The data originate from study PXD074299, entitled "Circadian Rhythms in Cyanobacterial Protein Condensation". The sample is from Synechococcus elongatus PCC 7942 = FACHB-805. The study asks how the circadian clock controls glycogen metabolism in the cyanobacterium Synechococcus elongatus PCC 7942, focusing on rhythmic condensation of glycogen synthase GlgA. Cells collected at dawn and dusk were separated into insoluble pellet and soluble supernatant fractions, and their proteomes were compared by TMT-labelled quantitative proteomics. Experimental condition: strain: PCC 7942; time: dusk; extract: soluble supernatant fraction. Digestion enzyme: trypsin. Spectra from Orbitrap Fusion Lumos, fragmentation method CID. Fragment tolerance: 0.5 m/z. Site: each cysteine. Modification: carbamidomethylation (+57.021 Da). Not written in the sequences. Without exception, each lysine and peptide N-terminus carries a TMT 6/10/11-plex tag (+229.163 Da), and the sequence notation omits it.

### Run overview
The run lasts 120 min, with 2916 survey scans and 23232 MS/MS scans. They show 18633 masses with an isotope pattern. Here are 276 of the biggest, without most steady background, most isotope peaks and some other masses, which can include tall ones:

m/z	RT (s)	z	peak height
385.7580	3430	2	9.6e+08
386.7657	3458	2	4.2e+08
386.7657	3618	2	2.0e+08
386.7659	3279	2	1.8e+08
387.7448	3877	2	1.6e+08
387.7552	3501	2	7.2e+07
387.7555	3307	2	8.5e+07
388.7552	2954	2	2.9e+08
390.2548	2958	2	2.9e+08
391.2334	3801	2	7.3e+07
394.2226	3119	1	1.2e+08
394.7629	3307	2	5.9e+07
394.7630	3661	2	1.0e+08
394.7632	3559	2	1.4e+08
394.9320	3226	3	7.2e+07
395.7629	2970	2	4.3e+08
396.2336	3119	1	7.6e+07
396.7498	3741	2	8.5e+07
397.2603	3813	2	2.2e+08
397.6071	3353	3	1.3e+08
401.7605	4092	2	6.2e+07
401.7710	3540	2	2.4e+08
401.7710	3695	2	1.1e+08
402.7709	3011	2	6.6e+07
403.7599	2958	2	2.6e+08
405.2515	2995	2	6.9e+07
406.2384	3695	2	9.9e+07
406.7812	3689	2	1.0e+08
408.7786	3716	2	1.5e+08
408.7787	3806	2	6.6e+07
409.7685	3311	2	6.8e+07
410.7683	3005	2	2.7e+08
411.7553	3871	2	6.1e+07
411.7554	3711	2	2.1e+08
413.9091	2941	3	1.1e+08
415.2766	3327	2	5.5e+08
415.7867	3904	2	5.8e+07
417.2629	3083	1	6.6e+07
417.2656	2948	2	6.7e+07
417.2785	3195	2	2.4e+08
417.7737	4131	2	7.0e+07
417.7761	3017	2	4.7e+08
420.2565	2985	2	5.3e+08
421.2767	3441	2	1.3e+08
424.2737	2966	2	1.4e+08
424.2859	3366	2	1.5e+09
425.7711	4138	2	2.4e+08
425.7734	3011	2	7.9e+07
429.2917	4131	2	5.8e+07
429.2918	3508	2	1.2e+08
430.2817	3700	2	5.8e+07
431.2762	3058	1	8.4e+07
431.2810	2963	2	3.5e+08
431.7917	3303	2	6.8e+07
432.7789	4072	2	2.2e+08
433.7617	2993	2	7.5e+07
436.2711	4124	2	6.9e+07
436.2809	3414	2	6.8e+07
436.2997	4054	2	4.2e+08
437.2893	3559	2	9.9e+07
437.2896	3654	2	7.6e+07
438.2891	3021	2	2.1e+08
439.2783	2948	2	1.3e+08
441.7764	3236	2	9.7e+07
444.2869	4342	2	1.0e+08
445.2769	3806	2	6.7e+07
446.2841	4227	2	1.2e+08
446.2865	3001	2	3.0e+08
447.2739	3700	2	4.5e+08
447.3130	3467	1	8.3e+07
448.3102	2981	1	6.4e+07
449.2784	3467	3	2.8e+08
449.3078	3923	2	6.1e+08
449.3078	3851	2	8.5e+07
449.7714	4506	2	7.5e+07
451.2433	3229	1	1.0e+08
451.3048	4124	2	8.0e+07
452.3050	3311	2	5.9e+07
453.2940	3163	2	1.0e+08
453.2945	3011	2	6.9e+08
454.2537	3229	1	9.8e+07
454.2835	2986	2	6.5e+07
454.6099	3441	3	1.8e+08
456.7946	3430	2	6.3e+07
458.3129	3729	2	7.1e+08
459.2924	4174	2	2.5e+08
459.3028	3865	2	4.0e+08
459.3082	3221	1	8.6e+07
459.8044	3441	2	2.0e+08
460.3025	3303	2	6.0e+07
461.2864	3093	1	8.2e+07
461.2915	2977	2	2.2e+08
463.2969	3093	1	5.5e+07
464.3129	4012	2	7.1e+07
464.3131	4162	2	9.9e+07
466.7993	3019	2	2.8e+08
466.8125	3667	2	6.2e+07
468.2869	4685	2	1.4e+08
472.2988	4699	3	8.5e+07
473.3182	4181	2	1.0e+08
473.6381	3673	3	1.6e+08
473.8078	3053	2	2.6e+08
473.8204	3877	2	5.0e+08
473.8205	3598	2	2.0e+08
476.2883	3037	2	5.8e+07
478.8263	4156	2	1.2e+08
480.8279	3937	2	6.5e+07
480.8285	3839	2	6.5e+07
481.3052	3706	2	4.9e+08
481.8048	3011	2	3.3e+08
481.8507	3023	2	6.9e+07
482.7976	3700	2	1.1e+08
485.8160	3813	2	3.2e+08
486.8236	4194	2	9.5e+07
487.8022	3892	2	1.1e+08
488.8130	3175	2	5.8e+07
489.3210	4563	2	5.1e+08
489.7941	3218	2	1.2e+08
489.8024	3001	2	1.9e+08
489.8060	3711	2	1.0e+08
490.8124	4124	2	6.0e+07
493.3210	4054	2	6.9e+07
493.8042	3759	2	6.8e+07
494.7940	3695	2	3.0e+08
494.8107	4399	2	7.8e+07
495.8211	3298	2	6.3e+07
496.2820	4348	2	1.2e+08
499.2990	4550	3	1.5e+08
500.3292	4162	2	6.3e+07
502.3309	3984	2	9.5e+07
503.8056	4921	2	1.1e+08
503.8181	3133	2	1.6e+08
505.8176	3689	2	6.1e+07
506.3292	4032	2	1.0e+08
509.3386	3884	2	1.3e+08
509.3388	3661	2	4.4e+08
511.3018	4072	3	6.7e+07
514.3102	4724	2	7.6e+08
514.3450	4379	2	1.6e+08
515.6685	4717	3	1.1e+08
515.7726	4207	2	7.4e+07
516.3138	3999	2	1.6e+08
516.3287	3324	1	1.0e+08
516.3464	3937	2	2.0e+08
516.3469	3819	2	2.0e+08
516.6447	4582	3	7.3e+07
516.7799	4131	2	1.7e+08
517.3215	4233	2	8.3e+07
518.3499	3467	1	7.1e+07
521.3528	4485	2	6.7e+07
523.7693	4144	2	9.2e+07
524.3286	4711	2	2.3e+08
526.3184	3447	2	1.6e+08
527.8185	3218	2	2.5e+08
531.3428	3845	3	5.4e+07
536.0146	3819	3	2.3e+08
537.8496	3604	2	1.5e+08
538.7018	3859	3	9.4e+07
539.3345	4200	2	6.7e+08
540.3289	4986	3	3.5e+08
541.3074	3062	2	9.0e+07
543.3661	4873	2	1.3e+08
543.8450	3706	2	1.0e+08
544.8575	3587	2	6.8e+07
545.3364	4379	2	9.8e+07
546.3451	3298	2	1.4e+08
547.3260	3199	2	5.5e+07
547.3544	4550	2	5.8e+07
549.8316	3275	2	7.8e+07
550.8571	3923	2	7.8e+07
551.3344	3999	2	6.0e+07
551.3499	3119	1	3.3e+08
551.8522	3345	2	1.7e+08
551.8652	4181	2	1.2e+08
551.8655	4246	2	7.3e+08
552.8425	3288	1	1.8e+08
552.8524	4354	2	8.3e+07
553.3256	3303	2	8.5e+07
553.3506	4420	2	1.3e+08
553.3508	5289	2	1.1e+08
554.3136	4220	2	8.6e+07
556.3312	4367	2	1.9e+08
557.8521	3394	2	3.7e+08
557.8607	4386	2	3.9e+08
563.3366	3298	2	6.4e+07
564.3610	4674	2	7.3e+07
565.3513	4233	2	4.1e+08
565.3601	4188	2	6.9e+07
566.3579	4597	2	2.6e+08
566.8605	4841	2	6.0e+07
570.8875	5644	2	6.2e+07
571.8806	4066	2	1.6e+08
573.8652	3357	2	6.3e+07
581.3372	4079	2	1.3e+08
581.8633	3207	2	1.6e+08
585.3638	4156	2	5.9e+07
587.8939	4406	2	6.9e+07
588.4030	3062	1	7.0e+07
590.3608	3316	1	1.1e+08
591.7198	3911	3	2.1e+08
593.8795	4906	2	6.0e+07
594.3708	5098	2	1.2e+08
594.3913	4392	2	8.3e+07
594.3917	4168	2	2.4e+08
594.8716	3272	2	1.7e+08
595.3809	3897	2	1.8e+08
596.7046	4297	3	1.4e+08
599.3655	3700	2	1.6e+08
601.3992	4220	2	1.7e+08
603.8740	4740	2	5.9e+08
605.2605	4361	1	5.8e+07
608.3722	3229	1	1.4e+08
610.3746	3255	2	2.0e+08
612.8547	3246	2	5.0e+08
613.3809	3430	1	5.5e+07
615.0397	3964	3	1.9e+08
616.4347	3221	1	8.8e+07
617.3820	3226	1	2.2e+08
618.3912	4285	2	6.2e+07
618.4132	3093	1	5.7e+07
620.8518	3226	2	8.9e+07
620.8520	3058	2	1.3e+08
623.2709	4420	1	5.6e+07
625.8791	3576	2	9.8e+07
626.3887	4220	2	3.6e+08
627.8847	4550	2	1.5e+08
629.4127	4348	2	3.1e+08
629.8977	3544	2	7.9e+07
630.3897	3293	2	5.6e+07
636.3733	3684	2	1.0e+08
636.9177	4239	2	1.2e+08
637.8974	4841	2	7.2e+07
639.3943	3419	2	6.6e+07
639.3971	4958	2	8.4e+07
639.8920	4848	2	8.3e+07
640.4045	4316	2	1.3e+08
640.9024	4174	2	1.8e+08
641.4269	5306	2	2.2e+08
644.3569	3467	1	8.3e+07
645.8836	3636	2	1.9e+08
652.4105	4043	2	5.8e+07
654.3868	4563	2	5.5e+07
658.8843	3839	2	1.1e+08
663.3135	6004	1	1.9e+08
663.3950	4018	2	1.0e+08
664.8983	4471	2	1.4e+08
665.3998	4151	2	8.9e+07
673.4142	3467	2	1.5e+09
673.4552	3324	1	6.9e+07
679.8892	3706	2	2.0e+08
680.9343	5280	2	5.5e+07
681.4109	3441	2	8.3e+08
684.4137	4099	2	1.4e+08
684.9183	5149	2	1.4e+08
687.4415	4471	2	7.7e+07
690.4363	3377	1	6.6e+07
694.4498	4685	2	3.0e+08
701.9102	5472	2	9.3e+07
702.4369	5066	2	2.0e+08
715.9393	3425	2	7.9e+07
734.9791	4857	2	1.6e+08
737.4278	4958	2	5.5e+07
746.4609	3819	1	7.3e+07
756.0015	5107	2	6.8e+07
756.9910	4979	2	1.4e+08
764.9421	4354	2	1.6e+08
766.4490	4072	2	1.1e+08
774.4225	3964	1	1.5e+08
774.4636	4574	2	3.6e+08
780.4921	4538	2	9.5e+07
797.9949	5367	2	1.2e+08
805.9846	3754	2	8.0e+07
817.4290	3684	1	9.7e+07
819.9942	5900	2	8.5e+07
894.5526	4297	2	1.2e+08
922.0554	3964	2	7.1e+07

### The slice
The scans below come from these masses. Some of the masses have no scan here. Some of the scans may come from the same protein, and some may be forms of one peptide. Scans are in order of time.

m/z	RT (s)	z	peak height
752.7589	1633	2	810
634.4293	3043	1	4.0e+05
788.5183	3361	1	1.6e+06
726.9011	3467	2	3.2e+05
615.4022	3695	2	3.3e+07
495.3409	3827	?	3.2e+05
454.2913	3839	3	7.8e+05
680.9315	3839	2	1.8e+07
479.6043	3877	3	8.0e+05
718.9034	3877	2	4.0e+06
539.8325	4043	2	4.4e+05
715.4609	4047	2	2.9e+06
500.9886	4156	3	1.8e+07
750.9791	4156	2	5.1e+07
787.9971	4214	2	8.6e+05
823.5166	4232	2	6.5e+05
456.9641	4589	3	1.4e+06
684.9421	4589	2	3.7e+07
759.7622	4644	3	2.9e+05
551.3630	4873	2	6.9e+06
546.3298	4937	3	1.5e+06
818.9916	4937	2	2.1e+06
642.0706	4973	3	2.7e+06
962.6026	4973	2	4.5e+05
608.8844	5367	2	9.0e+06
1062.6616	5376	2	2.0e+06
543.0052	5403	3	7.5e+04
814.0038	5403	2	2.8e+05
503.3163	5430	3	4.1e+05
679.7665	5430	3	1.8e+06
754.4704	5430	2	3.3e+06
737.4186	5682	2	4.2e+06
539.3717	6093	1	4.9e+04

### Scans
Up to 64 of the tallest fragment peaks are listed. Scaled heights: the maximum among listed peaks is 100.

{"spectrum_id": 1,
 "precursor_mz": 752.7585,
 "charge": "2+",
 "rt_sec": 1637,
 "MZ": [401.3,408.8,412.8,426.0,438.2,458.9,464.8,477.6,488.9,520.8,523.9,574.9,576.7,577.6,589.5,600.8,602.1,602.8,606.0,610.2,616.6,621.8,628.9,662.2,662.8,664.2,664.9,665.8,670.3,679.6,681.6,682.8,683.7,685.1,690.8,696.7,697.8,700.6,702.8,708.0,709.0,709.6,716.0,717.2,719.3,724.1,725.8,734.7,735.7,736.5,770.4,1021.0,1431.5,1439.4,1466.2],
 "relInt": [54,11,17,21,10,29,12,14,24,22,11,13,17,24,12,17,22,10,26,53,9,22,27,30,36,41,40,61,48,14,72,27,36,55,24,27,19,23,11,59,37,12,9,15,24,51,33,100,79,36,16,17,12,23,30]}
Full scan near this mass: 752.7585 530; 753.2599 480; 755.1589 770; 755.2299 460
Ions assigned: -
Match: no reliable match

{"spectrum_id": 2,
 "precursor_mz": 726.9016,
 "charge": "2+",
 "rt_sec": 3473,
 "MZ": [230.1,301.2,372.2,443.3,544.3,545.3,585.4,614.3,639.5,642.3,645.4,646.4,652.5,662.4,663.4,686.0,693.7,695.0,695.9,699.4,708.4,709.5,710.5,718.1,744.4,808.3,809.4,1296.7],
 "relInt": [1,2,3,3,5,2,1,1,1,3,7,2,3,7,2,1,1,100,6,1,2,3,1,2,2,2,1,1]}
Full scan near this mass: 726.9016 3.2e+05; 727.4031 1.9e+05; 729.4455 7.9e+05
Ions assigned: 645.4 = y4, 301.2 = b1, 695.0 = b4, 808.3 = b5, 443.3 = b2-H2O, 646.4 = y4 isotope, 695.9 = b4 isotope, 809.4 = b5 isotope
Match: ACM[+15.9949]SLPATK (confidence 75%)
Protein: Chorismate synthase (aroC, Q31RS5), if the peptide is right

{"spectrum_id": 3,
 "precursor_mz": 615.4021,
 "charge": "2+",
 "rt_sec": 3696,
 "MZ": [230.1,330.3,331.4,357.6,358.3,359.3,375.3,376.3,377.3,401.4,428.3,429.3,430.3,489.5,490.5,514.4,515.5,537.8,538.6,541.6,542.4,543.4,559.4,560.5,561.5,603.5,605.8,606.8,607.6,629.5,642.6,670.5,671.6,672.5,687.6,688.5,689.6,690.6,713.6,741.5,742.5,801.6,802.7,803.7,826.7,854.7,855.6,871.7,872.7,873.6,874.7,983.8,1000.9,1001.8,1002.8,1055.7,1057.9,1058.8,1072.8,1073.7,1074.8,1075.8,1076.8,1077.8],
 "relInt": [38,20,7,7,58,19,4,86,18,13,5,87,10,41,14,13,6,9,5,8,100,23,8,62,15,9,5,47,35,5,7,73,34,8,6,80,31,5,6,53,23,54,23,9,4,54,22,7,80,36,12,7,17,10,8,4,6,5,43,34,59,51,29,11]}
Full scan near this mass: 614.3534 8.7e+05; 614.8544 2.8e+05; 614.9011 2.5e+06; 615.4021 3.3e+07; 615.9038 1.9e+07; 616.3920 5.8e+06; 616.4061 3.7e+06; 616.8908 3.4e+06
Ions assigned: 376.3 = y1, 489.5 = y2, 560.5 = y3, 688.5 = y4, 801.6 = y5, 872.7 = y6, 358.3 = b1, 429.3 = b2, 542.4 = b3, 670.5 = b4, 741.5 = b5, 854.7 = b6, 330.3 = a1, 514.4 = a3, 713.6 = a5, 826.7 = a6, 401.4 = a2 or y5²⁺, 606.8 = precursor-H2O²⁺, 377.3 = y1 isotope, 430.3 = b2 isotope, 490.5 = y2 isotope, 543.4 = b3 isotope, 561.5 = y3 isotope, 671.6 = b4 isotope, 689.6 = y4 isotope, 742.5 = b5 isotope, 802.7 = y5 isotope, 873.6 = y6 isotope
Match: QAIQAIK (confidence 99%)
Protein: Allophycocyanin beta chain (apcB, P06113)

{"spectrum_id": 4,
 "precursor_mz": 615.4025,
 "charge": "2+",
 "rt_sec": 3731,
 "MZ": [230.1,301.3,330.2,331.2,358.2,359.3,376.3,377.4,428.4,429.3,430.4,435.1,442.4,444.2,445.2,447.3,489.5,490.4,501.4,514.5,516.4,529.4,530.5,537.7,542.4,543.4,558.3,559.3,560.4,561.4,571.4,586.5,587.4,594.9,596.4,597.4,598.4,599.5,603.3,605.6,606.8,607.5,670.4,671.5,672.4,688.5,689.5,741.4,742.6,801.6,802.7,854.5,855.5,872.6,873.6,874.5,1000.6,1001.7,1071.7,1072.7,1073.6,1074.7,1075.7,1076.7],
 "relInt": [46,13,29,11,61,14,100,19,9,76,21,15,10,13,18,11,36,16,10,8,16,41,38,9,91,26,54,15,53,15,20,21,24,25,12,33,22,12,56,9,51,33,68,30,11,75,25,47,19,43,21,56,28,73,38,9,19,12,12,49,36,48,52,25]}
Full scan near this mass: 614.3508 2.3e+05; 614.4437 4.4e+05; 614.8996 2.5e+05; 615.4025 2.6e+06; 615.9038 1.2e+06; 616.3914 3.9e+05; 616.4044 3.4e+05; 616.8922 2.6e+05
The same precursor as scan 3. The peaks in common include scan 3's b5, b6, y1, y2, y3, y4, y5 and y6.
Ions assigned: 376.3 = y1, 489.5 = y2, 560.4 = y3, 688.5 = y4, 801.6 = y5, 872.6 = y6, 358.2 = b1, 429.3 = b2, 542.4 = b3, 670.4 = b4, 741.4 = b5, 854.5 = b6, 330.2 = a1, 514.5 = a3, 606.8 = precursor-H2O²⁺, 377.4 = y1 isotope, 430.4 = b2 isotope, 490.4 = y2 isotope, 561.4 = y3 isotope, 671.5 = b4 isotope, 689.5 = y4 isotope, 742.6 = b5 isotope, 802.7 = y5 isotope, 873.6 = y6 isotope
Match: QAIQAIK (confidence 99%)
Protein: Allophycocyanin beta chain (apcB, P06113)

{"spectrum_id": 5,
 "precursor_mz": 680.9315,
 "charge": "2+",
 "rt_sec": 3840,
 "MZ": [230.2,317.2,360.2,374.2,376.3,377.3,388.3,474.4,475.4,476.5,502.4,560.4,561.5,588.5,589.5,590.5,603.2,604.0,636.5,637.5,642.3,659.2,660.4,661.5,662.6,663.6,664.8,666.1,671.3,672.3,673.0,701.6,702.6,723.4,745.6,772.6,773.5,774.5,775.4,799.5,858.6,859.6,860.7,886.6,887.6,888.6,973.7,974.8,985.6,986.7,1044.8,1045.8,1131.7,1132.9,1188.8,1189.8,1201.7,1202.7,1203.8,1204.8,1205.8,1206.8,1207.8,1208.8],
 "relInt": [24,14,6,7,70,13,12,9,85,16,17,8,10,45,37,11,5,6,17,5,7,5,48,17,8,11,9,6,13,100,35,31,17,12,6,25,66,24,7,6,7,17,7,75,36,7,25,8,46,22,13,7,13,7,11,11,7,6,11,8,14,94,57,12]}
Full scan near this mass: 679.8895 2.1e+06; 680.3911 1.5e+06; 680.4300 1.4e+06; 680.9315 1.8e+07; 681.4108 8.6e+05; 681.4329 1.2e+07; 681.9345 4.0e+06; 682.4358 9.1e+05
Ions assigned: 376.3 = y1, 475.4 = y2, 588.5 = y3, 701.6 = y4, 772.6 = y5, 859.6 = y6, 973.7 = y7, 1044.8 = y8, 317.2 = b1, 388.3 = b2, 502.4 = b3, 660.4 = b5, 773.5 = b6, 886.6 = b7, 985.6 = b8, 642.3 = b5-H2O, 360.2 = a2, 474.4 = a3, 745.6 = a6, 858.6 = a7, 672.3 = precursor-H2O²⁺, 377.3 = y1 isotope, 476.5 = y2 isotope, 661.5 = b5 isotope, 702.6 = y4 isotope, 774.5 = b6 isotope, 860.7 = y6 isotope, 887.6 = b7 isotope, 974.8 = y7 isotope, 986.7 = b8 isotope, 1045.8 = y8 isotope
Match: SANSALIVK (confidence 99%)
Protein: Allophycocyanin beta chain (apcB, P06113)

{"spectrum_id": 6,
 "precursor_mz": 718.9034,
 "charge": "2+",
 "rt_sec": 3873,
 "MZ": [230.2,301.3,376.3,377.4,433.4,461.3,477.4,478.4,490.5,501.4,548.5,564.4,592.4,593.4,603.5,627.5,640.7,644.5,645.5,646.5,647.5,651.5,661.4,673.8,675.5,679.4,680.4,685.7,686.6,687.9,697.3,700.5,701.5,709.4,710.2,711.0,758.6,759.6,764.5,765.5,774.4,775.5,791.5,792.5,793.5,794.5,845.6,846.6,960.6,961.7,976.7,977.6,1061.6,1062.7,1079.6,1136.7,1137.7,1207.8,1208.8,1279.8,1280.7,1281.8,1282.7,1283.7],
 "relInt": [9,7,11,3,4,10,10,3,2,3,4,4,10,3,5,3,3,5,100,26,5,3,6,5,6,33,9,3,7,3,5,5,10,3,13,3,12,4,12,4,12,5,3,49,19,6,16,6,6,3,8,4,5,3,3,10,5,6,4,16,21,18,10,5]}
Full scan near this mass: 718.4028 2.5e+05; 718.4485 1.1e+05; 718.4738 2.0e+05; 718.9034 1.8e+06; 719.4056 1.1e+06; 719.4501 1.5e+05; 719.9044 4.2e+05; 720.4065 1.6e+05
Ions assigned: 376.3 = y1, 477.4 = y2, 548.5 = y3, 645.5 = y4, 758.6 = y5, 845.6 = y6, 976.7 = y7, 1136.7 = y8, 301.3 = b1, 461.3 = b2, 592.4 = b3, 679.4 = b4, 792.5 = b5, 960.6 = b7, 1061.6 = b8, 627.5 = y4-H2O, 661.4 = b4-H2O, 774.4 = b5-H2O, 433.4 = a2, 564.4 = a3, 651.5 = a4, 764.5 = a5, 710.2 = precursor-H2O²⁺, 377.4 = y1 isotope, 478.4 = y2 isotope, 593.4 = b3 isotope, 646.5 = y4 isotope, 680.4 = b4 isotope, 759.6 = y5 isotope, 775.5 = b5-H2O isotope, 793.5 = b5 isotope, 846.6 = y6 isotope, 961.7 = b7 isotope, 977.6 = y7 isotope, 1062.7 = b8 isotope, 1137.7 = y8 isotope
Match: ACMSLPATK (confidence 99%)
Protein: Chorismate synthase (aroC, Q31RS5)

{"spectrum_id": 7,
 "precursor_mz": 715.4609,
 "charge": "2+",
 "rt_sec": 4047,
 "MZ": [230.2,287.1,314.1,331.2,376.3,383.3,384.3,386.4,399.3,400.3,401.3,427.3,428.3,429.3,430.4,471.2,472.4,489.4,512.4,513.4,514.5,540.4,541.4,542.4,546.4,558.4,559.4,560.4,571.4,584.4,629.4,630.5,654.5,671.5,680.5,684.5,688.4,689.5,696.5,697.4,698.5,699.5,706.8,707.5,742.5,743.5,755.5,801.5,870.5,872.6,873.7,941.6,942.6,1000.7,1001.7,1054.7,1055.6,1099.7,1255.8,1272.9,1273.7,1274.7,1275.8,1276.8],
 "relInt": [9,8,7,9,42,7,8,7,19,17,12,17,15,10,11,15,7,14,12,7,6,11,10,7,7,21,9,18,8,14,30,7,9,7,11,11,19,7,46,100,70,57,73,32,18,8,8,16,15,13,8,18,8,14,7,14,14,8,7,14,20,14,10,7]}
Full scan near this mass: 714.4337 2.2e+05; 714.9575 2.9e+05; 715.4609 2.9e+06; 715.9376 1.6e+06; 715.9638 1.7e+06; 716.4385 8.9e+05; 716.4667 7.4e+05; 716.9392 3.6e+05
Compared with scan 4, the neutral mass is about 200.12 Da heavier. The peaks in common include scan 4's y1, y2, y3, y4, y5 and y6. Moved by the same mass: that scan's b1 to 558.4 (b3 here), b2 to 629.4 (b4 here), b3 to 742.5 (b5 here), b4 to 870.5 (b6 here), b5 to 941.6 (b7 here).
Ions assigned: 376.3 = y1, 489.4 = y2, 560.4 = y3, 688.4 = y4, 801.5 = y5, 872.6 = y6, 1000.7 = y7, 1099.7 = y8, 331.2 = b1, 430.4 = b2, 558.4 = b3, 629.4 = b4, 742.5 = b5, 870.5 = b6, 941.6 = b7, 1054.7 = b8, 671.5 = y4-NH3, 540.4 = b3-H2O, 706.8 = precursor-H2O²⁺, 559.4 = b3 isotope, 630.5 = b4 isotope, 689.5 = y4 isotope, 743.5 = b5 isotope, 873.7 = y6 isotope, 942.6 = b7 isotope, 1001.7 = y7 isotope
Match: TVQAIQAIK (confidence 99%)
Protein: Allophycocyanin beta chain (apcB, P06113)

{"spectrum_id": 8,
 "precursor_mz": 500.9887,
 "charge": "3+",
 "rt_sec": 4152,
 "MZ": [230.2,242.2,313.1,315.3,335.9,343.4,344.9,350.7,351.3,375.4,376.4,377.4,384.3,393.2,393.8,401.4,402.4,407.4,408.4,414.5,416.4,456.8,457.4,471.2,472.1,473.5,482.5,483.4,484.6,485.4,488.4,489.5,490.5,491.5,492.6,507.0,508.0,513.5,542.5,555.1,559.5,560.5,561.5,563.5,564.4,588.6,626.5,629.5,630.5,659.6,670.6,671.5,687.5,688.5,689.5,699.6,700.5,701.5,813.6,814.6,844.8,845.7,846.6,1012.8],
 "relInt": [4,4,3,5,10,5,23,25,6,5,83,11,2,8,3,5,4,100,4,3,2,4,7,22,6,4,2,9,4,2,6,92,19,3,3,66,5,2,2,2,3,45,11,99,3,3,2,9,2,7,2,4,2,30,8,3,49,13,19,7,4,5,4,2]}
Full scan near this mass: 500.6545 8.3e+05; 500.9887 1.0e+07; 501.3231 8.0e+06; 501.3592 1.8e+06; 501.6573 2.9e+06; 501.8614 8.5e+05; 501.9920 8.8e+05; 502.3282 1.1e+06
Against scan 7, the neutral mass is about 71.04 Da heavier. The peaks in common include that scan's y1, y2, y3 and y4. Shifted by that mass: that scan's b3 to 629.5 (b4 here), b4 to 700.5 (b5 here), b5 to 813.6 (b6 here).
Ions assigned: 376.4 = y1, 489.5 = y2, 560.5 = y3, 688.5 = y4, 344.9 = y4²⁺, 401.4 = y5²⁺, 629.5 = b4, 700.5 = b5, 350.7 = b5²⁺, 813.6 = b6, 407.4 = b6²⁺, 471.2 = b7²⁺, 507.0 = b8²⁺, 563.5 = b9²⁺, 670.6 = y4-H2O, 671.5 = y4-NH3, 483.4 = b3-H2O, 377.4 = y1 isotope, 484.6 = b3-H2O isotope, 490.5 = y2 isotope, 561.5 = y3 isotope, 630.5 = b4 isotope, 689.5 = y4 isotope, 701.5 = b5 isotope, 814.6 = b6 isotope
Match: ATVQAIQAIK (confidence 99%)
Protein: Allophycocyanin beta chain (apcB, P06113)

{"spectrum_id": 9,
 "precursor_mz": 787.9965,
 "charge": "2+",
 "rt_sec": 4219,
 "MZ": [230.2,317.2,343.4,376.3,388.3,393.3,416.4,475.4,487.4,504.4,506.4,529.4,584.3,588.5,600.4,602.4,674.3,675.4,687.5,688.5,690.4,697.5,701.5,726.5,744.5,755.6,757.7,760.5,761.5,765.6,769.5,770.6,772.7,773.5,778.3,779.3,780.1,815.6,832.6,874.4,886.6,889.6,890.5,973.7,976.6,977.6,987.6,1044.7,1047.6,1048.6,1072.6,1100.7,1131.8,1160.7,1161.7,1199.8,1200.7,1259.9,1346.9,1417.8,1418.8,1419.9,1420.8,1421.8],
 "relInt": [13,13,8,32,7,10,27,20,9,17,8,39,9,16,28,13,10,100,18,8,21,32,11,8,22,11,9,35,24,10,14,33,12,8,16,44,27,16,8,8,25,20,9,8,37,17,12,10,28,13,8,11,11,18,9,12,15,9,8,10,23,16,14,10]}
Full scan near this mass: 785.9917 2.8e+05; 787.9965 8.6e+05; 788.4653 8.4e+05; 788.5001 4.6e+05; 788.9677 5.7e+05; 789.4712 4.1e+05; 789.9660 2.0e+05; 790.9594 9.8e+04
Compared with scan 5, the neutral mass is about 214.13 Da heavier. Recurring here: scan 5's y1, y2, y3, y4, y5, y7 and y8. Shifted by that mass: that scan's b2 to 602.4 (b4 here), b5 to 874.4 (b7 here), b6 to 987.6 (b8 here), b7 to 1100.7 (b9 here), b8 to 1199.8 (b10 here).
Ions assigned: 376.3 = y1, 475.4 = y2, 588.5 = y3, 701.5 = y4, 772.7 = y5, 973.7 = y7, 487.4 = y7²⁺, 1044.7 = y8, 1131.8 = y9, 602.4 = b4, 874.4 = b7, 987.6 = b8, 1100.7 = b9, 1199.8 = b10, 755.6 = y5-NH3, 584.3 = b4-H2O, 416.4 = a2, 779.3 = precursor-H2O²⁺
Match: TISANSALIVK (confidence 98%)
Protein: Allophycocyanin beta chain (apcB, P06113)

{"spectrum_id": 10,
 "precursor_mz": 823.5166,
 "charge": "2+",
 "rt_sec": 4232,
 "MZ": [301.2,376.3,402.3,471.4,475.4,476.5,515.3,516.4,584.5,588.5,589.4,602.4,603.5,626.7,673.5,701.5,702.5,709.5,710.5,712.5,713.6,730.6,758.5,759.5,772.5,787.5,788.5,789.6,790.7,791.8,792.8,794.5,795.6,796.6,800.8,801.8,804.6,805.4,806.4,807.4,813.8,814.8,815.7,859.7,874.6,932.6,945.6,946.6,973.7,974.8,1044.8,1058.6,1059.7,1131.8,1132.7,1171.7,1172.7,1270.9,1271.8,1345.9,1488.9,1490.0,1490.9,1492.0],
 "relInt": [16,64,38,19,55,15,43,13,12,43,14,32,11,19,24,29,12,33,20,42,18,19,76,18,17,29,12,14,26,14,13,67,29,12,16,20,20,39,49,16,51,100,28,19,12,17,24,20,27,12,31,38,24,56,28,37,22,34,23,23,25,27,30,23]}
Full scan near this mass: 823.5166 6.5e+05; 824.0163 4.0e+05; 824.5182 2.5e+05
Against scan 9, the neutral mass is about 71.04 Da heavier. Shared peaks include scan 9's y1, y2, y3, y4, y5, y7, y8 and y9. Shifted by that mass: that scan's b7 to 945.6 (b8 here), b8 to 1058.6 (b9 here), b9 to 1171.7 (b10 here), b10 to 1270.9 (b11 here).
Ions assigned: 376.3 = y1, 475.4 = y2, 588.5 = y3, 701.5 = y4, 772.5 = y5, 859.7 = y6, 973.7 = y7, 1044.8 = y8, 1131.8 = y9, 1345.9 = y11, 301.2 = b1, 402.3 = b2, 515.3 = b3, 602.4 = b4, 787.5 = b6, 874.6 = b7, 945.6 = b8, 1058.6 = b9, 1171.7 = b10, 1270.9 = b11, 584.5 = b4-H2O, 673.5 = b5 or y11²⁺, 814.8 = precursor-H2O²⁺, 476.5 = y2 isotope, 516.4 = b3 isotope, 589.4 = y3 isotope, 603.5 = b4 isotope, 702.5 = y4 isotope, 788.5 = b6 isotope, 974.8 = y7 isotope, 1059.7 = b9 isotope, 1132.7 = y9 isotope, 1172.7 = b10 isotope, 1271.8 = b11 isotope
Match: ATISANSALIVK (confidence 99%)
Protein: Allophycocyanin beta chain (apcB, P06113)

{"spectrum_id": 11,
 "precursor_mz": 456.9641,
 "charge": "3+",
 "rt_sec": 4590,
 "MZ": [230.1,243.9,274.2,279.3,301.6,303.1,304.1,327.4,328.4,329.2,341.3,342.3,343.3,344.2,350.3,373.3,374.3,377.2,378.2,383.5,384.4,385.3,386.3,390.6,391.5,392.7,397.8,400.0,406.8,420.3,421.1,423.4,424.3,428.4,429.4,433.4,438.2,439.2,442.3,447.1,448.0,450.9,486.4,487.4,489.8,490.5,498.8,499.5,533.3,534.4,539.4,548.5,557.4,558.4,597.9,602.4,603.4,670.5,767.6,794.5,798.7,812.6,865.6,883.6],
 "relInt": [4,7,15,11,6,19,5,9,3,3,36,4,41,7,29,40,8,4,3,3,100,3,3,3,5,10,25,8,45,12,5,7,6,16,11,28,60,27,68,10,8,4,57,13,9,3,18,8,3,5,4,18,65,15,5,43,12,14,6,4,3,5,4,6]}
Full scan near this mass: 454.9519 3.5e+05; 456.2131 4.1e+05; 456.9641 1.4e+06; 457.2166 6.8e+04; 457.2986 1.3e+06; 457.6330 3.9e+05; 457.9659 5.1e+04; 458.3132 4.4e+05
Ions assigned: 274.2 = y2, 373.3 = y3, 486.4 = y4, 557.4 = y5, 279.3 = y5²⁺, 670.5 = y6, 767.6 = y7, 384.4 = y7²⁺, 602.4 = b4, 350.3 = b5²⁺, 812.6 = b6, 406.8 = b6²⁺, 883.6 = b7, 442.3 = b7²⁺, 498.8 = b8²⁺, 548.5 = b9²⁺, 597.9 = b10²⁺, 341.3 = b5-H2O²⁺, 794.5 = b6-H2O, 397.8 = b6-H2O²⁺, 865.6 = b7-H2O, 433.4 = b7-H2O²⁺, 489.8 = b8-H2O²⁺, 374.3 = y3 isotope, 487.4 = y4 isotope, 558.4 = y5 isotope, 603.4 = b4 isotope
Match: TLGTPIAIVVR (confidence 99%)
Protein: Chorismate synthase (aroC, Q31RS5)

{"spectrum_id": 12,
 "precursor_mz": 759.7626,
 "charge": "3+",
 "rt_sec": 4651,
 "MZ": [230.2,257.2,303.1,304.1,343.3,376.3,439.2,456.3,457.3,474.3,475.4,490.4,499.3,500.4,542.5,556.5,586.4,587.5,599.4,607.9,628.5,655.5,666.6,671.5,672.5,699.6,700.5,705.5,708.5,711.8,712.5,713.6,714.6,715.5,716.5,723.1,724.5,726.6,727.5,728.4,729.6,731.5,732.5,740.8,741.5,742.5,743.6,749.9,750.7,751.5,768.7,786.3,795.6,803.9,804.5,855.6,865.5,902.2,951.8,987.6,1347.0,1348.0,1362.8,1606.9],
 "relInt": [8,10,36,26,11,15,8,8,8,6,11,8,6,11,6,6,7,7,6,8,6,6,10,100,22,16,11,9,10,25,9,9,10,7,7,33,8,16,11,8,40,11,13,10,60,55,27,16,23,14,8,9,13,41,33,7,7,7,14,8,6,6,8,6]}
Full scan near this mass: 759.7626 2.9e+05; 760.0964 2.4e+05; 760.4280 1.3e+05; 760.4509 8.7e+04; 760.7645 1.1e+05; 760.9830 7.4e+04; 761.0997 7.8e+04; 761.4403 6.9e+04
Ions assigned: 376.3 = y1, 475.4 = y2, 671.5 = y4, 742.5 = y5, 855.6 = y6, 666.6 = y10²⁺, 343.3 = b1, 456.3 = b2, 628.5 = b4, 699.6 = b5, 711.8 = b11²⁺, 768.7 = b12²⁺, 1606.9 = b13, 803.9 = b13²⁺, 902.2 = b15²⁺, 951.8 = b16²⁺, 724.5 = y5-H2O, 672.5 = y4 isotope, 743.6 = y5 isotope
Match: LLTAASCTTNCLAPVVK (confidence 99%)
Protein: Glyceraldehyde-3-phosphate dehydrogenase (gap3, Q9WWL7)

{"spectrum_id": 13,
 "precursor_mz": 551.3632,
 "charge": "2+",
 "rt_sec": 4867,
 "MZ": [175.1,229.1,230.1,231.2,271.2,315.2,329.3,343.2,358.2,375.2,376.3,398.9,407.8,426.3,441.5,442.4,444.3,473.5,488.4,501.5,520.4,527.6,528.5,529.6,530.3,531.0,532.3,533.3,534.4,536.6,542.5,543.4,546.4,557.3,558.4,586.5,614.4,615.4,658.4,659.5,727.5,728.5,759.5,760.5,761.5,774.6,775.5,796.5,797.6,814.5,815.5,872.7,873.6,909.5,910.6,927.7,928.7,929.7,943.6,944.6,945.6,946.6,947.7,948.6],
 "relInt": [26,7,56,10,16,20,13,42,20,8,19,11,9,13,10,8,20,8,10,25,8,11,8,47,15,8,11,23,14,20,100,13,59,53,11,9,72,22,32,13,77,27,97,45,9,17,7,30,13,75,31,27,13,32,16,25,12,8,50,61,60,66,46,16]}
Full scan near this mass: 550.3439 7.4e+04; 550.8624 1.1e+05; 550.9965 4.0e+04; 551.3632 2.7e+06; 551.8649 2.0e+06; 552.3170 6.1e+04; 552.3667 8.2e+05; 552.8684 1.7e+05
Ions assigned: 175.1 = y1, 375.2 = y3, 488.4 = y4, 658.4 = y6, 759.5 = y7, 343.2 = b1, 444.3 = b2, 614.4 = b4, 727.5 = b5, 814.5 = b6, 927.7 = b7, 271.2 = y2-NH3, 358.2 = y3-NH3, 426.3 = b2-H2O, 796.5 = b6-H2O, 315.2 = a1, 586.5 = a4, 542.5 = precursor-H2O²⁺, 615.4 = b4 isotope, 659.5 = y6 isotope, 728.5 = b5 isotope, 760.5 = y7 isotope, 797.6 = b6-H2O isotope, 815.5 = b6 isotope, 928.7 = b7 isotope
Match: LTGILSLR (confidence 99%)
Protein: Magnesium transporter MgtE (Synpcc7942_1269, Q31NS0)

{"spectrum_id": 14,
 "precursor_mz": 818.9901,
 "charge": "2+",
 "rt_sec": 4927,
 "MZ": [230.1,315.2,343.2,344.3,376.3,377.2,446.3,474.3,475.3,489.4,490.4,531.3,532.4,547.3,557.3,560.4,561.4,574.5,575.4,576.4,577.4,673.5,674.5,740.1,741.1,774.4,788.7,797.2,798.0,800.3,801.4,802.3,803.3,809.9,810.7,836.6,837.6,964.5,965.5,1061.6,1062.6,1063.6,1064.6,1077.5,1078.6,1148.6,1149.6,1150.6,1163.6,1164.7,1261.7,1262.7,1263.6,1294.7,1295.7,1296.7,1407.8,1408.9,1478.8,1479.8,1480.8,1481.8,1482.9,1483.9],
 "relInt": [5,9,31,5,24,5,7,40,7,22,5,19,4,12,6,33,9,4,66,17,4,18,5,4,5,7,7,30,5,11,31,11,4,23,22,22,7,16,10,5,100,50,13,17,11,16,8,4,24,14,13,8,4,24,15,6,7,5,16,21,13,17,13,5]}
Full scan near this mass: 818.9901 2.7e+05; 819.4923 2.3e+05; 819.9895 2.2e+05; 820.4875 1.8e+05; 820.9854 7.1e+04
Ions assigned: 376.3 = y1, 489.4 = y2, 560.4 = y3, 673.5 = y4, 836.6 = y5, 1062.6 = y7, 1163.6 = y8, 1294.7 = y9, 343.2 = b1, 474.3 = b2, 575.4 = b3, 801.4 = b5, 964.5 = b6, 1077.5 = b7, 1148.6 = b8, 1261.7 = b9, 557.3 = b3-H2O, 315.2 = a1, 446.3 = a2, 547.3 = a3, 809.9 = precursor-H2O²⁺, 377.2 = y1 isotope, 475.3 = b2 isotope, 490.4 = y2 isotope, 561.4 = y3 isotope, 576.4 = b3 isotope, 674.5 = y4 isotope, 802.3 = b5 isotope, 837.6 = y5 isotope, 1063.6 = y7 isotope, 1078.6 = b7 isotope, 1149.6 = b8 isotope, 1164.7 = y8 isotope, 1262.7 = b9 isotope, 1295.7 = y9 isotope
Match: LMTPEYIALK (confidence 99%)
Protein: Magnesium transporter MgtE (Synpcc7942_1269, Q31NS0)

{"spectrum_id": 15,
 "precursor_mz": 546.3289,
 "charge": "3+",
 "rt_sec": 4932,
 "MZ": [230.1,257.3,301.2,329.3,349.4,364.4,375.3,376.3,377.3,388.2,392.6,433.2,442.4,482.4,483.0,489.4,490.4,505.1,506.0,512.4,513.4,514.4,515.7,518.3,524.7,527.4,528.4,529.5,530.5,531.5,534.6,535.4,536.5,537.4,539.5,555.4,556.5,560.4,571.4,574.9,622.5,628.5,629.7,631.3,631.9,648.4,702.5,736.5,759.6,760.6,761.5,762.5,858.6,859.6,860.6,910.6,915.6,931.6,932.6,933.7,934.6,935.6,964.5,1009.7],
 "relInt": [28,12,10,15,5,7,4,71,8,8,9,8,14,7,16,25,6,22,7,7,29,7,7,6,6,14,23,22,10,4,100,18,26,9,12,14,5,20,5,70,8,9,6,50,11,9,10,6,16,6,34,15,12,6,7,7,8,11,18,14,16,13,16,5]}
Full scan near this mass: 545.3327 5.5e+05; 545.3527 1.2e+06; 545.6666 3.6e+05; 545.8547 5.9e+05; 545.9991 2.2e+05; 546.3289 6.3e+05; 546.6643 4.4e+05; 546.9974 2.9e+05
Same neutral mass as scan 14, at another charge and at about the same time. The peaks in common include that scan's b6, y1, y2 and y3.
Ions assigned: 376.3 = y1, 489.4 = y2, 560.4 = y3, 964.5 = b6, 539.5 = b7²⁺, 574.9 = b8²⁺, 631.3 = b9²⁺, 622.5 = b9-H2O²⁺, 377.3 = y1 isotope, 490.4 = y2 isotope
Match: LMTPEYIALK (confidence 98%)
Protein: Magnesium transporter MgtE (Synpcc7942_1269, Q31NS0)

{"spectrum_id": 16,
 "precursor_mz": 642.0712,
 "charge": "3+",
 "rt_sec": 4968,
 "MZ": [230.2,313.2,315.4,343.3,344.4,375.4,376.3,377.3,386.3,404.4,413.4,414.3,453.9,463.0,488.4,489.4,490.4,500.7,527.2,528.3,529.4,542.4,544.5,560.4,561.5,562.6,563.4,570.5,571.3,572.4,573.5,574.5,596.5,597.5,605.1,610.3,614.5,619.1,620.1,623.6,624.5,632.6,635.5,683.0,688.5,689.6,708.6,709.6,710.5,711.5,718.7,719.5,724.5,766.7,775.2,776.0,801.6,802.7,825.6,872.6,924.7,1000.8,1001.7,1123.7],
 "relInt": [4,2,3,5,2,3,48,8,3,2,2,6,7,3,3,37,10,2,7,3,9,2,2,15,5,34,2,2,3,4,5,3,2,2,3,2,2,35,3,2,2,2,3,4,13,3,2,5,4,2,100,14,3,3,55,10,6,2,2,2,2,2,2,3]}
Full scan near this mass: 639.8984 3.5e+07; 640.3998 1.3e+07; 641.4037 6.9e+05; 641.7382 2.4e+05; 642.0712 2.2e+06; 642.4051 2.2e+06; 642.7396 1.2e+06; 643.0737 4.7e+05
Against scan 8, this peptide measures about 423.25 Da heavier. Shared peaks include that scan's y1, y2, y3 and y4. Shifted by that mass, divided by the ion's charge: scan 8's b5 to 1123.7 (b10 here), b5²⁺ to 562.6 (b10²⁺ here), b6²⁺ to 619.1 (b11²⁺ here), b7²⁺ to 683.0 (b12²⁺ here), b8²⁺ to 718.7 (b13²⁺ here).
Ions assigned: 376.3 = y1, 489.4 = y2, 560.4 = y3, 688.5 = y4, 801.6 = y5, 872.6 = y6, 386.3 = b2, 596.5 = b4, 724.5 = b6, 413.4 = b7²⁺, 924.7 = b8, 463.0 = b8²⁺, 1123.7 = b10, 562.6 = b10²⁺, 619.1 = b11²⁺, 683.0 = b12²⁺, 718.7 = b13²⁺, 775.2 = b14²⁺, 635.5 = b5-H2O, 709.6 = b13-H2O²⁺, 377.3 = y1 isotope, 490.4 = y2 isotope, 561.5 = y3 isotope, 689.6 = y4 isotope, 802.7 = y5 isotope
Match: GVPIGATVQAIQAIK (confidence 99%)
Protein: Allophycocyanin beta chain (apcB, P06113)

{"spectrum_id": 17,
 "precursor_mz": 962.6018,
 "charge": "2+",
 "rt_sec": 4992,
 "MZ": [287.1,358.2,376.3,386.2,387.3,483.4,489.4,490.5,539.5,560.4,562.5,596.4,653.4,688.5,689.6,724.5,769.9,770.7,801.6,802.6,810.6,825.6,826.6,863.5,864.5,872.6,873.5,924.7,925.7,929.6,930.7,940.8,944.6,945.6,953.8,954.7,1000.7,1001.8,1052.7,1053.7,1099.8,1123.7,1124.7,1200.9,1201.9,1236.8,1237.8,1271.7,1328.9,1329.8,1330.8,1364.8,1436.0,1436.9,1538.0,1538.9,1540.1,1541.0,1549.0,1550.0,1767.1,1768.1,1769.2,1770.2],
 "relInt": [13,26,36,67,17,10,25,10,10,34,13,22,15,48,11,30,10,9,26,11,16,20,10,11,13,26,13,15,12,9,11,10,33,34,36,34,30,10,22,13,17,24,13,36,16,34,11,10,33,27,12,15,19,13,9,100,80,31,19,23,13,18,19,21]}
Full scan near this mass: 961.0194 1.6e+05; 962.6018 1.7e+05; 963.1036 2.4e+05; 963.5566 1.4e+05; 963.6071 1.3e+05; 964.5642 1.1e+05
The same neutral mass as scan 16, at another charge and at about the same time. The peaks in common include that scan's b8, b10, y1, y2, y3, y4, y5 and y6.
Ions assigned: 376.3 = y1, 489.4 = y2, 560.4 = y3, 688.5 = y4, 801.6 = y5, 872.6 = y6, 1000.7 = y7, 1099.8 = y8, 1200.9 = y9, 1271.7 = y10, 1328.9 = y11, 1538.9 = y13, 287.1 = b1, 386.2 = b2, 483.4 = b3, 596.4 = b4, 653.4 = b5, 724.5 = b6, 825.6 = b7, 924.7 = b8, 1052.7 = b9, 1123.7 = b10, 1236.8 = b11, 1364.8 = b12, 1436.0 = b13, 1549.0 = b14, 810.6 = y14-H2O²⁺, 358.2 = a2 or y1-H2O, 953.8 = precursor-H2O²⁺, 387.3 = b2 isotope, 490.5 = y2 isotope, 689.6 = y4 isotope, 802.6 = y5 isotope, 826.6 = b7 isotope, 873.5 = y6 isotope, 1001.8 = y7 isotope, 1053.7 = b9 isotope, 1124.7 = b10 isotope, 1201.9 = y9 isotope, 1237.8 = b11 isotope, 1329.8 = y11 isotope, 1436.9 = b13 isotope, 1540.1 = y13 isotope, 1550.0 = b14 isotope
Match: GVPIGATVQAIQAIK (confidence 99%)
Protein: Allophycocyanin beta chain (apcB, P06113)

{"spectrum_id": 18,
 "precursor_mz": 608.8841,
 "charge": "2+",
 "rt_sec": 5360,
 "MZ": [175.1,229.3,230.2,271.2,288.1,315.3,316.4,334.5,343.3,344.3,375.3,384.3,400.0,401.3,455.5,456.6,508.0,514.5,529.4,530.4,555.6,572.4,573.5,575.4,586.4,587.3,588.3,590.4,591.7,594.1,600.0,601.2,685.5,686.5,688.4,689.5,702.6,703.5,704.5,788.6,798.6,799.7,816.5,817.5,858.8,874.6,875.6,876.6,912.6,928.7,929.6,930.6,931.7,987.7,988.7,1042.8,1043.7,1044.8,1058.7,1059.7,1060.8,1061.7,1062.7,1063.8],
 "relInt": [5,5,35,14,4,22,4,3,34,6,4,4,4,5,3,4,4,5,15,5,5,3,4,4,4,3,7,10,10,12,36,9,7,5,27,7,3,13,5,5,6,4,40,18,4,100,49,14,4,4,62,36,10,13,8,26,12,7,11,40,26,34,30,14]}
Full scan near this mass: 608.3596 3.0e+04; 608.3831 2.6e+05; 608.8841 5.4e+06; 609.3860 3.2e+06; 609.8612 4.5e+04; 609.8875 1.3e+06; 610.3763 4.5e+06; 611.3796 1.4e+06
Ions assigned: 175.1 = y1, 288.1 = y2, 401.3 = y3, 514.5 = y4, 688.4 = y6, 874.6 = y7, 343.3 = b1, 529.4 = b2, 703.5 = b4, 816.5 = b5, 929.6 = b6, 1042.8 = b7, 271.2 = y2-NH3, 384.3 = y3-NH3, 685.5 = b4-H2O, 798.6 = b5-H2O, 315.3 = a1, 788.6 = a5, 600.0 = precursor-H2O²⁺, 530.4 = b2 isotope, 689.5 = y6 isotope, 704.5 = b4 isotope, 799.7 = b5-H2O isotope, 817.5 = b5 isotope, 875.6 = y7 isotope, 930.6 = b6 isotope, 1043.7 = b7 isotope
Match: IWSSLILR (confidence 99%)
Protein: Exoribonuclease II (Synpcc7942_1124, Q31P65)

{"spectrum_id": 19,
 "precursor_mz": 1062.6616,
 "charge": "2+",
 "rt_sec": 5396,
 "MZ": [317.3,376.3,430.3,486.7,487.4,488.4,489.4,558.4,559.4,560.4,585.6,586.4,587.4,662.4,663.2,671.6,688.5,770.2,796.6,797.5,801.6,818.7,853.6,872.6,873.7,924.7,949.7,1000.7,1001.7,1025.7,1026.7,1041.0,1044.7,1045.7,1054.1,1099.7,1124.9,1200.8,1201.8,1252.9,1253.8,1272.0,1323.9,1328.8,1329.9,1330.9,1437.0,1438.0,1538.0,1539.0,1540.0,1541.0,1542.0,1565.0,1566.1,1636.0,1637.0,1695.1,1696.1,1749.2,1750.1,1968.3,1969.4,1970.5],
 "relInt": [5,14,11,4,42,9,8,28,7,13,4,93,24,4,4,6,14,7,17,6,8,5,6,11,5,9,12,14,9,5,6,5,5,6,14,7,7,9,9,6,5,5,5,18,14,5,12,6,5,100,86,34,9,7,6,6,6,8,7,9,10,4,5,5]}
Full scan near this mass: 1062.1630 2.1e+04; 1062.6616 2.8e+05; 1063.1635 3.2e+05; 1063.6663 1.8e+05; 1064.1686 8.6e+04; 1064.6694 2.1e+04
Relative to scan 16, the neutral mass is about 200.12 Da heavier. The peaks in common include scan 16's y1, y2, y3, y4, y5 and y6. Shifted by that mass: scan 16's b2 to 586.4 (b4 here), b4 to 796.6 (b6 here), b6 to 924.7 (b8 here), b8 to 1124.9 (b10 here), b10 to 1323.9 (b12 here).
Ions assigned: 376.3 = y1, 489.4 = y2, 560.4 = y3, 688.5 = y4, 801.6 = y5, 872.6 = y6, 1000.7 = y7, 1099.7 = y8, 1200.8 = y9, 1272.0 = y10, 1328.8 = y11, 1539.0 = y13, 770.2 = y13²⁺, 1695.1 = y15, 317.3 = b1, 430.3 = b2, 487.4 = b3, 586.4 = b4, 796.6 = b6, 853.6 = b7, 924.7 = b8, 1025.7 = b9, 1124.9 = b10, 1252.9 = b11, 1323.9 = b12, 1437.0 = b13, 1565.0 = b14, 1636.0 = b15, 1749.2 = b16, 671.6 = y4-NH3, 558.4 = a4, 488.4 = b3 isotope, 587.4 = b4 isotope, 797.5 = b6 isotope, 873.7 = y6 isotope, 1001.7 = y7 isotope, 1201.8 = y9 isotope, 1329.9 = y11 isotope, 1438.0 = b13 isotope, 1540.0 = y13 isotope, 1566.1 = b14 isotope, 1637.0 = b15 isotope, 1696.1 = y15 isotope, 1750.1 = b16 isotope
Match: SLGVPIGATVQAIQAIK (confidence 99%)
Protein: Allophycocyanin beta chain (apcB, P06113)

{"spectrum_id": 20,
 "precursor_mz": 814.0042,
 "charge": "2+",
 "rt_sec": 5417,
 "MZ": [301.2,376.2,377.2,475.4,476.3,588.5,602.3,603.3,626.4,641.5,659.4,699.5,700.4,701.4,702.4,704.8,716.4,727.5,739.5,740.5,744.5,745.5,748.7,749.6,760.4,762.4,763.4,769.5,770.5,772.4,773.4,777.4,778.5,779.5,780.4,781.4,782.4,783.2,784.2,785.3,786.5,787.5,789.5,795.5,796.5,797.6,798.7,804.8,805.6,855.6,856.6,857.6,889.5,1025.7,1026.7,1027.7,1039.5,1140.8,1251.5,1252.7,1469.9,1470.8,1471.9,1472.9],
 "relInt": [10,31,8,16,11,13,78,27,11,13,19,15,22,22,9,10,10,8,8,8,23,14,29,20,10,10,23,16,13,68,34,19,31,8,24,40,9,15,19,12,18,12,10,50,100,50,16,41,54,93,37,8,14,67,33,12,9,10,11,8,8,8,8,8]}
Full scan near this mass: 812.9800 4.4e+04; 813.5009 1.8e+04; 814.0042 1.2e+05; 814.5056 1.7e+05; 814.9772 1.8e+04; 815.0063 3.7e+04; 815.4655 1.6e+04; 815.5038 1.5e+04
Ions assigned: 376.2 = y1, 475.4 = y2, 588.5 = y3, 701.4 = y4, 855.6 = y6, 1025.7 = y8, 1140.8 = y9, 301.2 = b1, 602.3 = b3, 659.4 = b4, 772.4 = b5, 1039.5 = b8, 740.5 = y5-H2O, 804.8 = precursor-H2O²⁺, 377.2 = y1 isotope, 603.3 = b3 isotope, 702.4 = y4 isotope, 773.4 = b5 isotope, 856.6 = y6 isotope, 1026.7 = y8 isotope
Match: AWDGLPGLLVK (confidence 99%)
Protein: Lipid-A-disaccharide synthase (Synpcc7942_1378, Q31NG1)

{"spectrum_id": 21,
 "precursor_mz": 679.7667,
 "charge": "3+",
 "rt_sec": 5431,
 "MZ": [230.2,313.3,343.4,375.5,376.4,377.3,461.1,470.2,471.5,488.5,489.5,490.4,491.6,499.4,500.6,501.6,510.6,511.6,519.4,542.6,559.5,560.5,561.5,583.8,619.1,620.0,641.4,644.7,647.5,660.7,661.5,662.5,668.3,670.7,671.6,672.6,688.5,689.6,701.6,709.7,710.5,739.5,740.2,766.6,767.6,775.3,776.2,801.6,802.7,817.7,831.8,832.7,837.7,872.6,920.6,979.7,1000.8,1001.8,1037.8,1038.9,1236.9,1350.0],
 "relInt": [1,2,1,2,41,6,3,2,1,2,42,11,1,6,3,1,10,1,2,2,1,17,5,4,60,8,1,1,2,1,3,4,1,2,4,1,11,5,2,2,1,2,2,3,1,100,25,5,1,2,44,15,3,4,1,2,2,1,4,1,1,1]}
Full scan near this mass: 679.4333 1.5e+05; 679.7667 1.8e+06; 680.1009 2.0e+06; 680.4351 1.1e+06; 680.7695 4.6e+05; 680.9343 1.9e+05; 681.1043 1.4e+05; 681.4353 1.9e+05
Against scan 19, the neutral mass is about 87.03 Da lighter. Recurring here: scan 19's y1, y2, y3, y4, y5 and y6. Shifted by that mass: that scan's b4 to 499.4 (b3 here), b7 to 766.6 (b6 here), b8 to 837.7 (b7 here), b10 to 1037.8 (b9 here).
Ions assigned: 376.4 = y1, 489.5 = y2, 560.5 = y3, 688.5 = y4, 801.6 = y5, 872.6 = y6, 499.4 = b3, 766.6 = b6, 837.7 = b7, 1037.8 = b9, 519.4 = b9²⁺, 619.1 = b11²⁺, 739.5 = b13²⁺, 775.3 = b14²⁺, 831.8 = b15²⁺, 671.6 = y4-NH3, 461.1 = b8-H2O²⁺, 510.6 = b9-H2O²⁺, 377.3 = y1 isotope, 490.4 = y2 isotope, 561.5 = y3 isotope, 672.6 = y4-NH3 isotope, 689.6 = y4 isotope, 767.6 = b6 isotope, 802.7 = y5 isotope, 1038.9 = b9 isotope
Match: LGVPIGATVQAIQAIK (confidence 99%)
Protein: Allophycocyanin beta chain (apcB, P06113)

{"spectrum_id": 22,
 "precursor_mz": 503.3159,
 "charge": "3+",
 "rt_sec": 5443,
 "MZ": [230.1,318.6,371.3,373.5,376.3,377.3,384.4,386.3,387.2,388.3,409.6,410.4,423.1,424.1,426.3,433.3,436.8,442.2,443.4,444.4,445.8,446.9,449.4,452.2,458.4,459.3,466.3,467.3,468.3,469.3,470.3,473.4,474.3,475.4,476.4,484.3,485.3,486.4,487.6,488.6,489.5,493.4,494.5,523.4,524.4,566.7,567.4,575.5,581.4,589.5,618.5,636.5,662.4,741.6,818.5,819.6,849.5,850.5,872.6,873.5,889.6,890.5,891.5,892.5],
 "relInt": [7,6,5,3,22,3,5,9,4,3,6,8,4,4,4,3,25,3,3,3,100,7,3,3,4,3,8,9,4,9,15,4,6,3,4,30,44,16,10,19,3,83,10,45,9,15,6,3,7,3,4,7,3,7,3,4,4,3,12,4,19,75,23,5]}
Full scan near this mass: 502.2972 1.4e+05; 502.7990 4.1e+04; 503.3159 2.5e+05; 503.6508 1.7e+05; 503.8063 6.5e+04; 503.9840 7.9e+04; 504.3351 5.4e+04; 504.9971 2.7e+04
Ions assigned: 376.3 = y1, 523.4 = y2, 636.5 = y3, 384.4 = y4²⁺, 741.6 = b5, 872.6 = b6, 436.8 = b6²⁺, 493.4 = b7²⁺, 566.7 = b8²⁺, 484.3 = b7-H2O²⁺, 377.3 = y1 isotope, 524.4 = y2 isotope, 873.5 = b6 isotope
Match: SIPTLMIFK (confidence 90%)
Protein: Thioredoxin 1 (trxA, P12243)

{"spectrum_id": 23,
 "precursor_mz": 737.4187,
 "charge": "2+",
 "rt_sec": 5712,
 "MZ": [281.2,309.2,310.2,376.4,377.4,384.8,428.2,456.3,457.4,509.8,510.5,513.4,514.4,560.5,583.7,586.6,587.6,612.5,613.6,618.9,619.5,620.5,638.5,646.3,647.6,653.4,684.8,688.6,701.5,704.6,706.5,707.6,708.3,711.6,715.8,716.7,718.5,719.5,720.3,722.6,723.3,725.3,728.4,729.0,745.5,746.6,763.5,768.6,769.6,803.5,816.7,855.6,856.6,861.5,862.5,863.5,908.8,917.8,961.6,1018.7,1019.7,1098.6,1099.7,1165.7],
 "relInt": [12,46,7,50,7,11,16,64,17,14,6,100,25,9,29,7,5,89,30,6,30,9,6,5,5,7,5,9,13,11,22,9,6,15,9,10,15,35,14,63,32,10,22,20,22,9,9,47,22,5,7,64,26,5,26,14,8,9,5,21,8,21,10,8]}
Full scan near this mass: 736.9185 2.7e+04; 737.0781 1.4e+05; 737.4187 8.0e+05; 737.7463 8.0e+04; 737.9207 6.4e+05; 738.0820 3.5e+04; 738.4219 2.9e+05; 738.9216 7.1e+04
Ions assigned: -
Match: none found

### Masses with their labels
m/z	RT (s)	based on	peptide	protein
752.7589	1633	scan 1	unassigned	-
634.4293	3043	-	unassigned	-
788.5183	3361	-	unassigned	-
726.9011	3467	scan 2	ACM[+15.9949]SLPATK (uncertain)	aroC, if the peptide is right
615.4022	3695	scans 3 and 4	QAIQAIK	apcB
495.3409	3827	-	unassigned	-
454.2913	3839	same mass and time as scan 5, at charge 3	SANSALIVK	apcB
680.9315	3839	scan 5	SANSALIVK	apcB
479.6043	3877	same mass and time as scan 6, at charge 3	ACMSLPATK	aroC
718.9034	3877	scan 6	ACMSLPATK	aroC
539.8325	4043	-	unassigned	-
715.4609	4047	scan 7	TVQAIQAIK	apcB
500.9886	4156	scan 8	ATVQAIQAIK	apcB
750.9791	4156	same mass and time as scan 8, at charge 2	ATVQAIQAIK	apcB
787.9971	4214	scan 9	TISANSALIVK	apcB
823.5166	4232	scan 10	ATISANSALIVK	apcB
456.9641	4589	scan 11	TLGTPIAIVVR	aroC
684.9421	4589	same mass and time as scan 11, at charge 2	TLGTPIAIVVR	aroC
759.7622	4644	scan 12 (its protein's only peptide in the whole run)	LLTAASCTTNCLAPVVK	gap3 (rests on one peptide)
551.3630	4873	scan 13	LTGILSLR	Magnesium transporter MgtE (Q31NS0)
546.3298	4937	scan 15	LMTPEYIALK	Magnesium transporter MgtE (Q31NS0)
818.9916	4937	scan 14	LMTPEYIALK	Magnesium transporter MgtE (Q31NS0)
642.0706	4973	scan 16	GVPIGATVQAIQAIK	apcB
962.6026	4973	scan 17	GVPIGATVQAIQAIK	apcB
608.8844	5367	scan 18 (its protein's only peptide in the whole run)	IWSSLILR	Exoribonuclease II (Q31P65) (rests on one peptide)
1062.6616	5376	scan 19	SLGVPIGATVQAIQAIK	apcB
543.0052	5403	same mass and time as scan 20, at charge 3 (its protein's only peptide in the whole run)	AWDGLPGLLVK	Lipid-A-disaccharide synthase (Q31NG1) (rests on one peptide)
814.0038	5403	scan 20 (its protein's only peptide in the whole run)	AWDGLPGLLVK	Lipid-A-disaccharide synthase (Q31NG1) (rests on one peptide)
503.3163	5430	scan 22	SIPTLMIFK	trxA
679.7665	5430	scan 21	LGVPIGATVQAIQAIK	apcB
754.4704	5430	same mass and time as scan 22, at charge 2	SIPTLMIFK	trxA
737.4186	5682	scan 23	unassigned	-
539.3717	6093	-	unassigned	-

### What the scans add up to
- Scans 3, 4, 5, 7, 8, 9, 10, 16, 17, 19 and 21: 9 peptides of Allophycocyanin beta chain (apcB, P06113). These scans cover residues 42-53 and 118-134 of its 161 residues.
- Scans 6 and 11: 2 peptides of Chorismate synthase (aroC, Q31RS5). These scans cover residues 75-85 and 236-244 of its 362 residues. Scan 2 may belong here too.
- Scans 13, 14 and 15: 2 peptides of Magnesium transporter MgtE (Synpcc7942_1269, Q31NS0). These scans cover residues 151-160 and 194-201 of its 465 residues.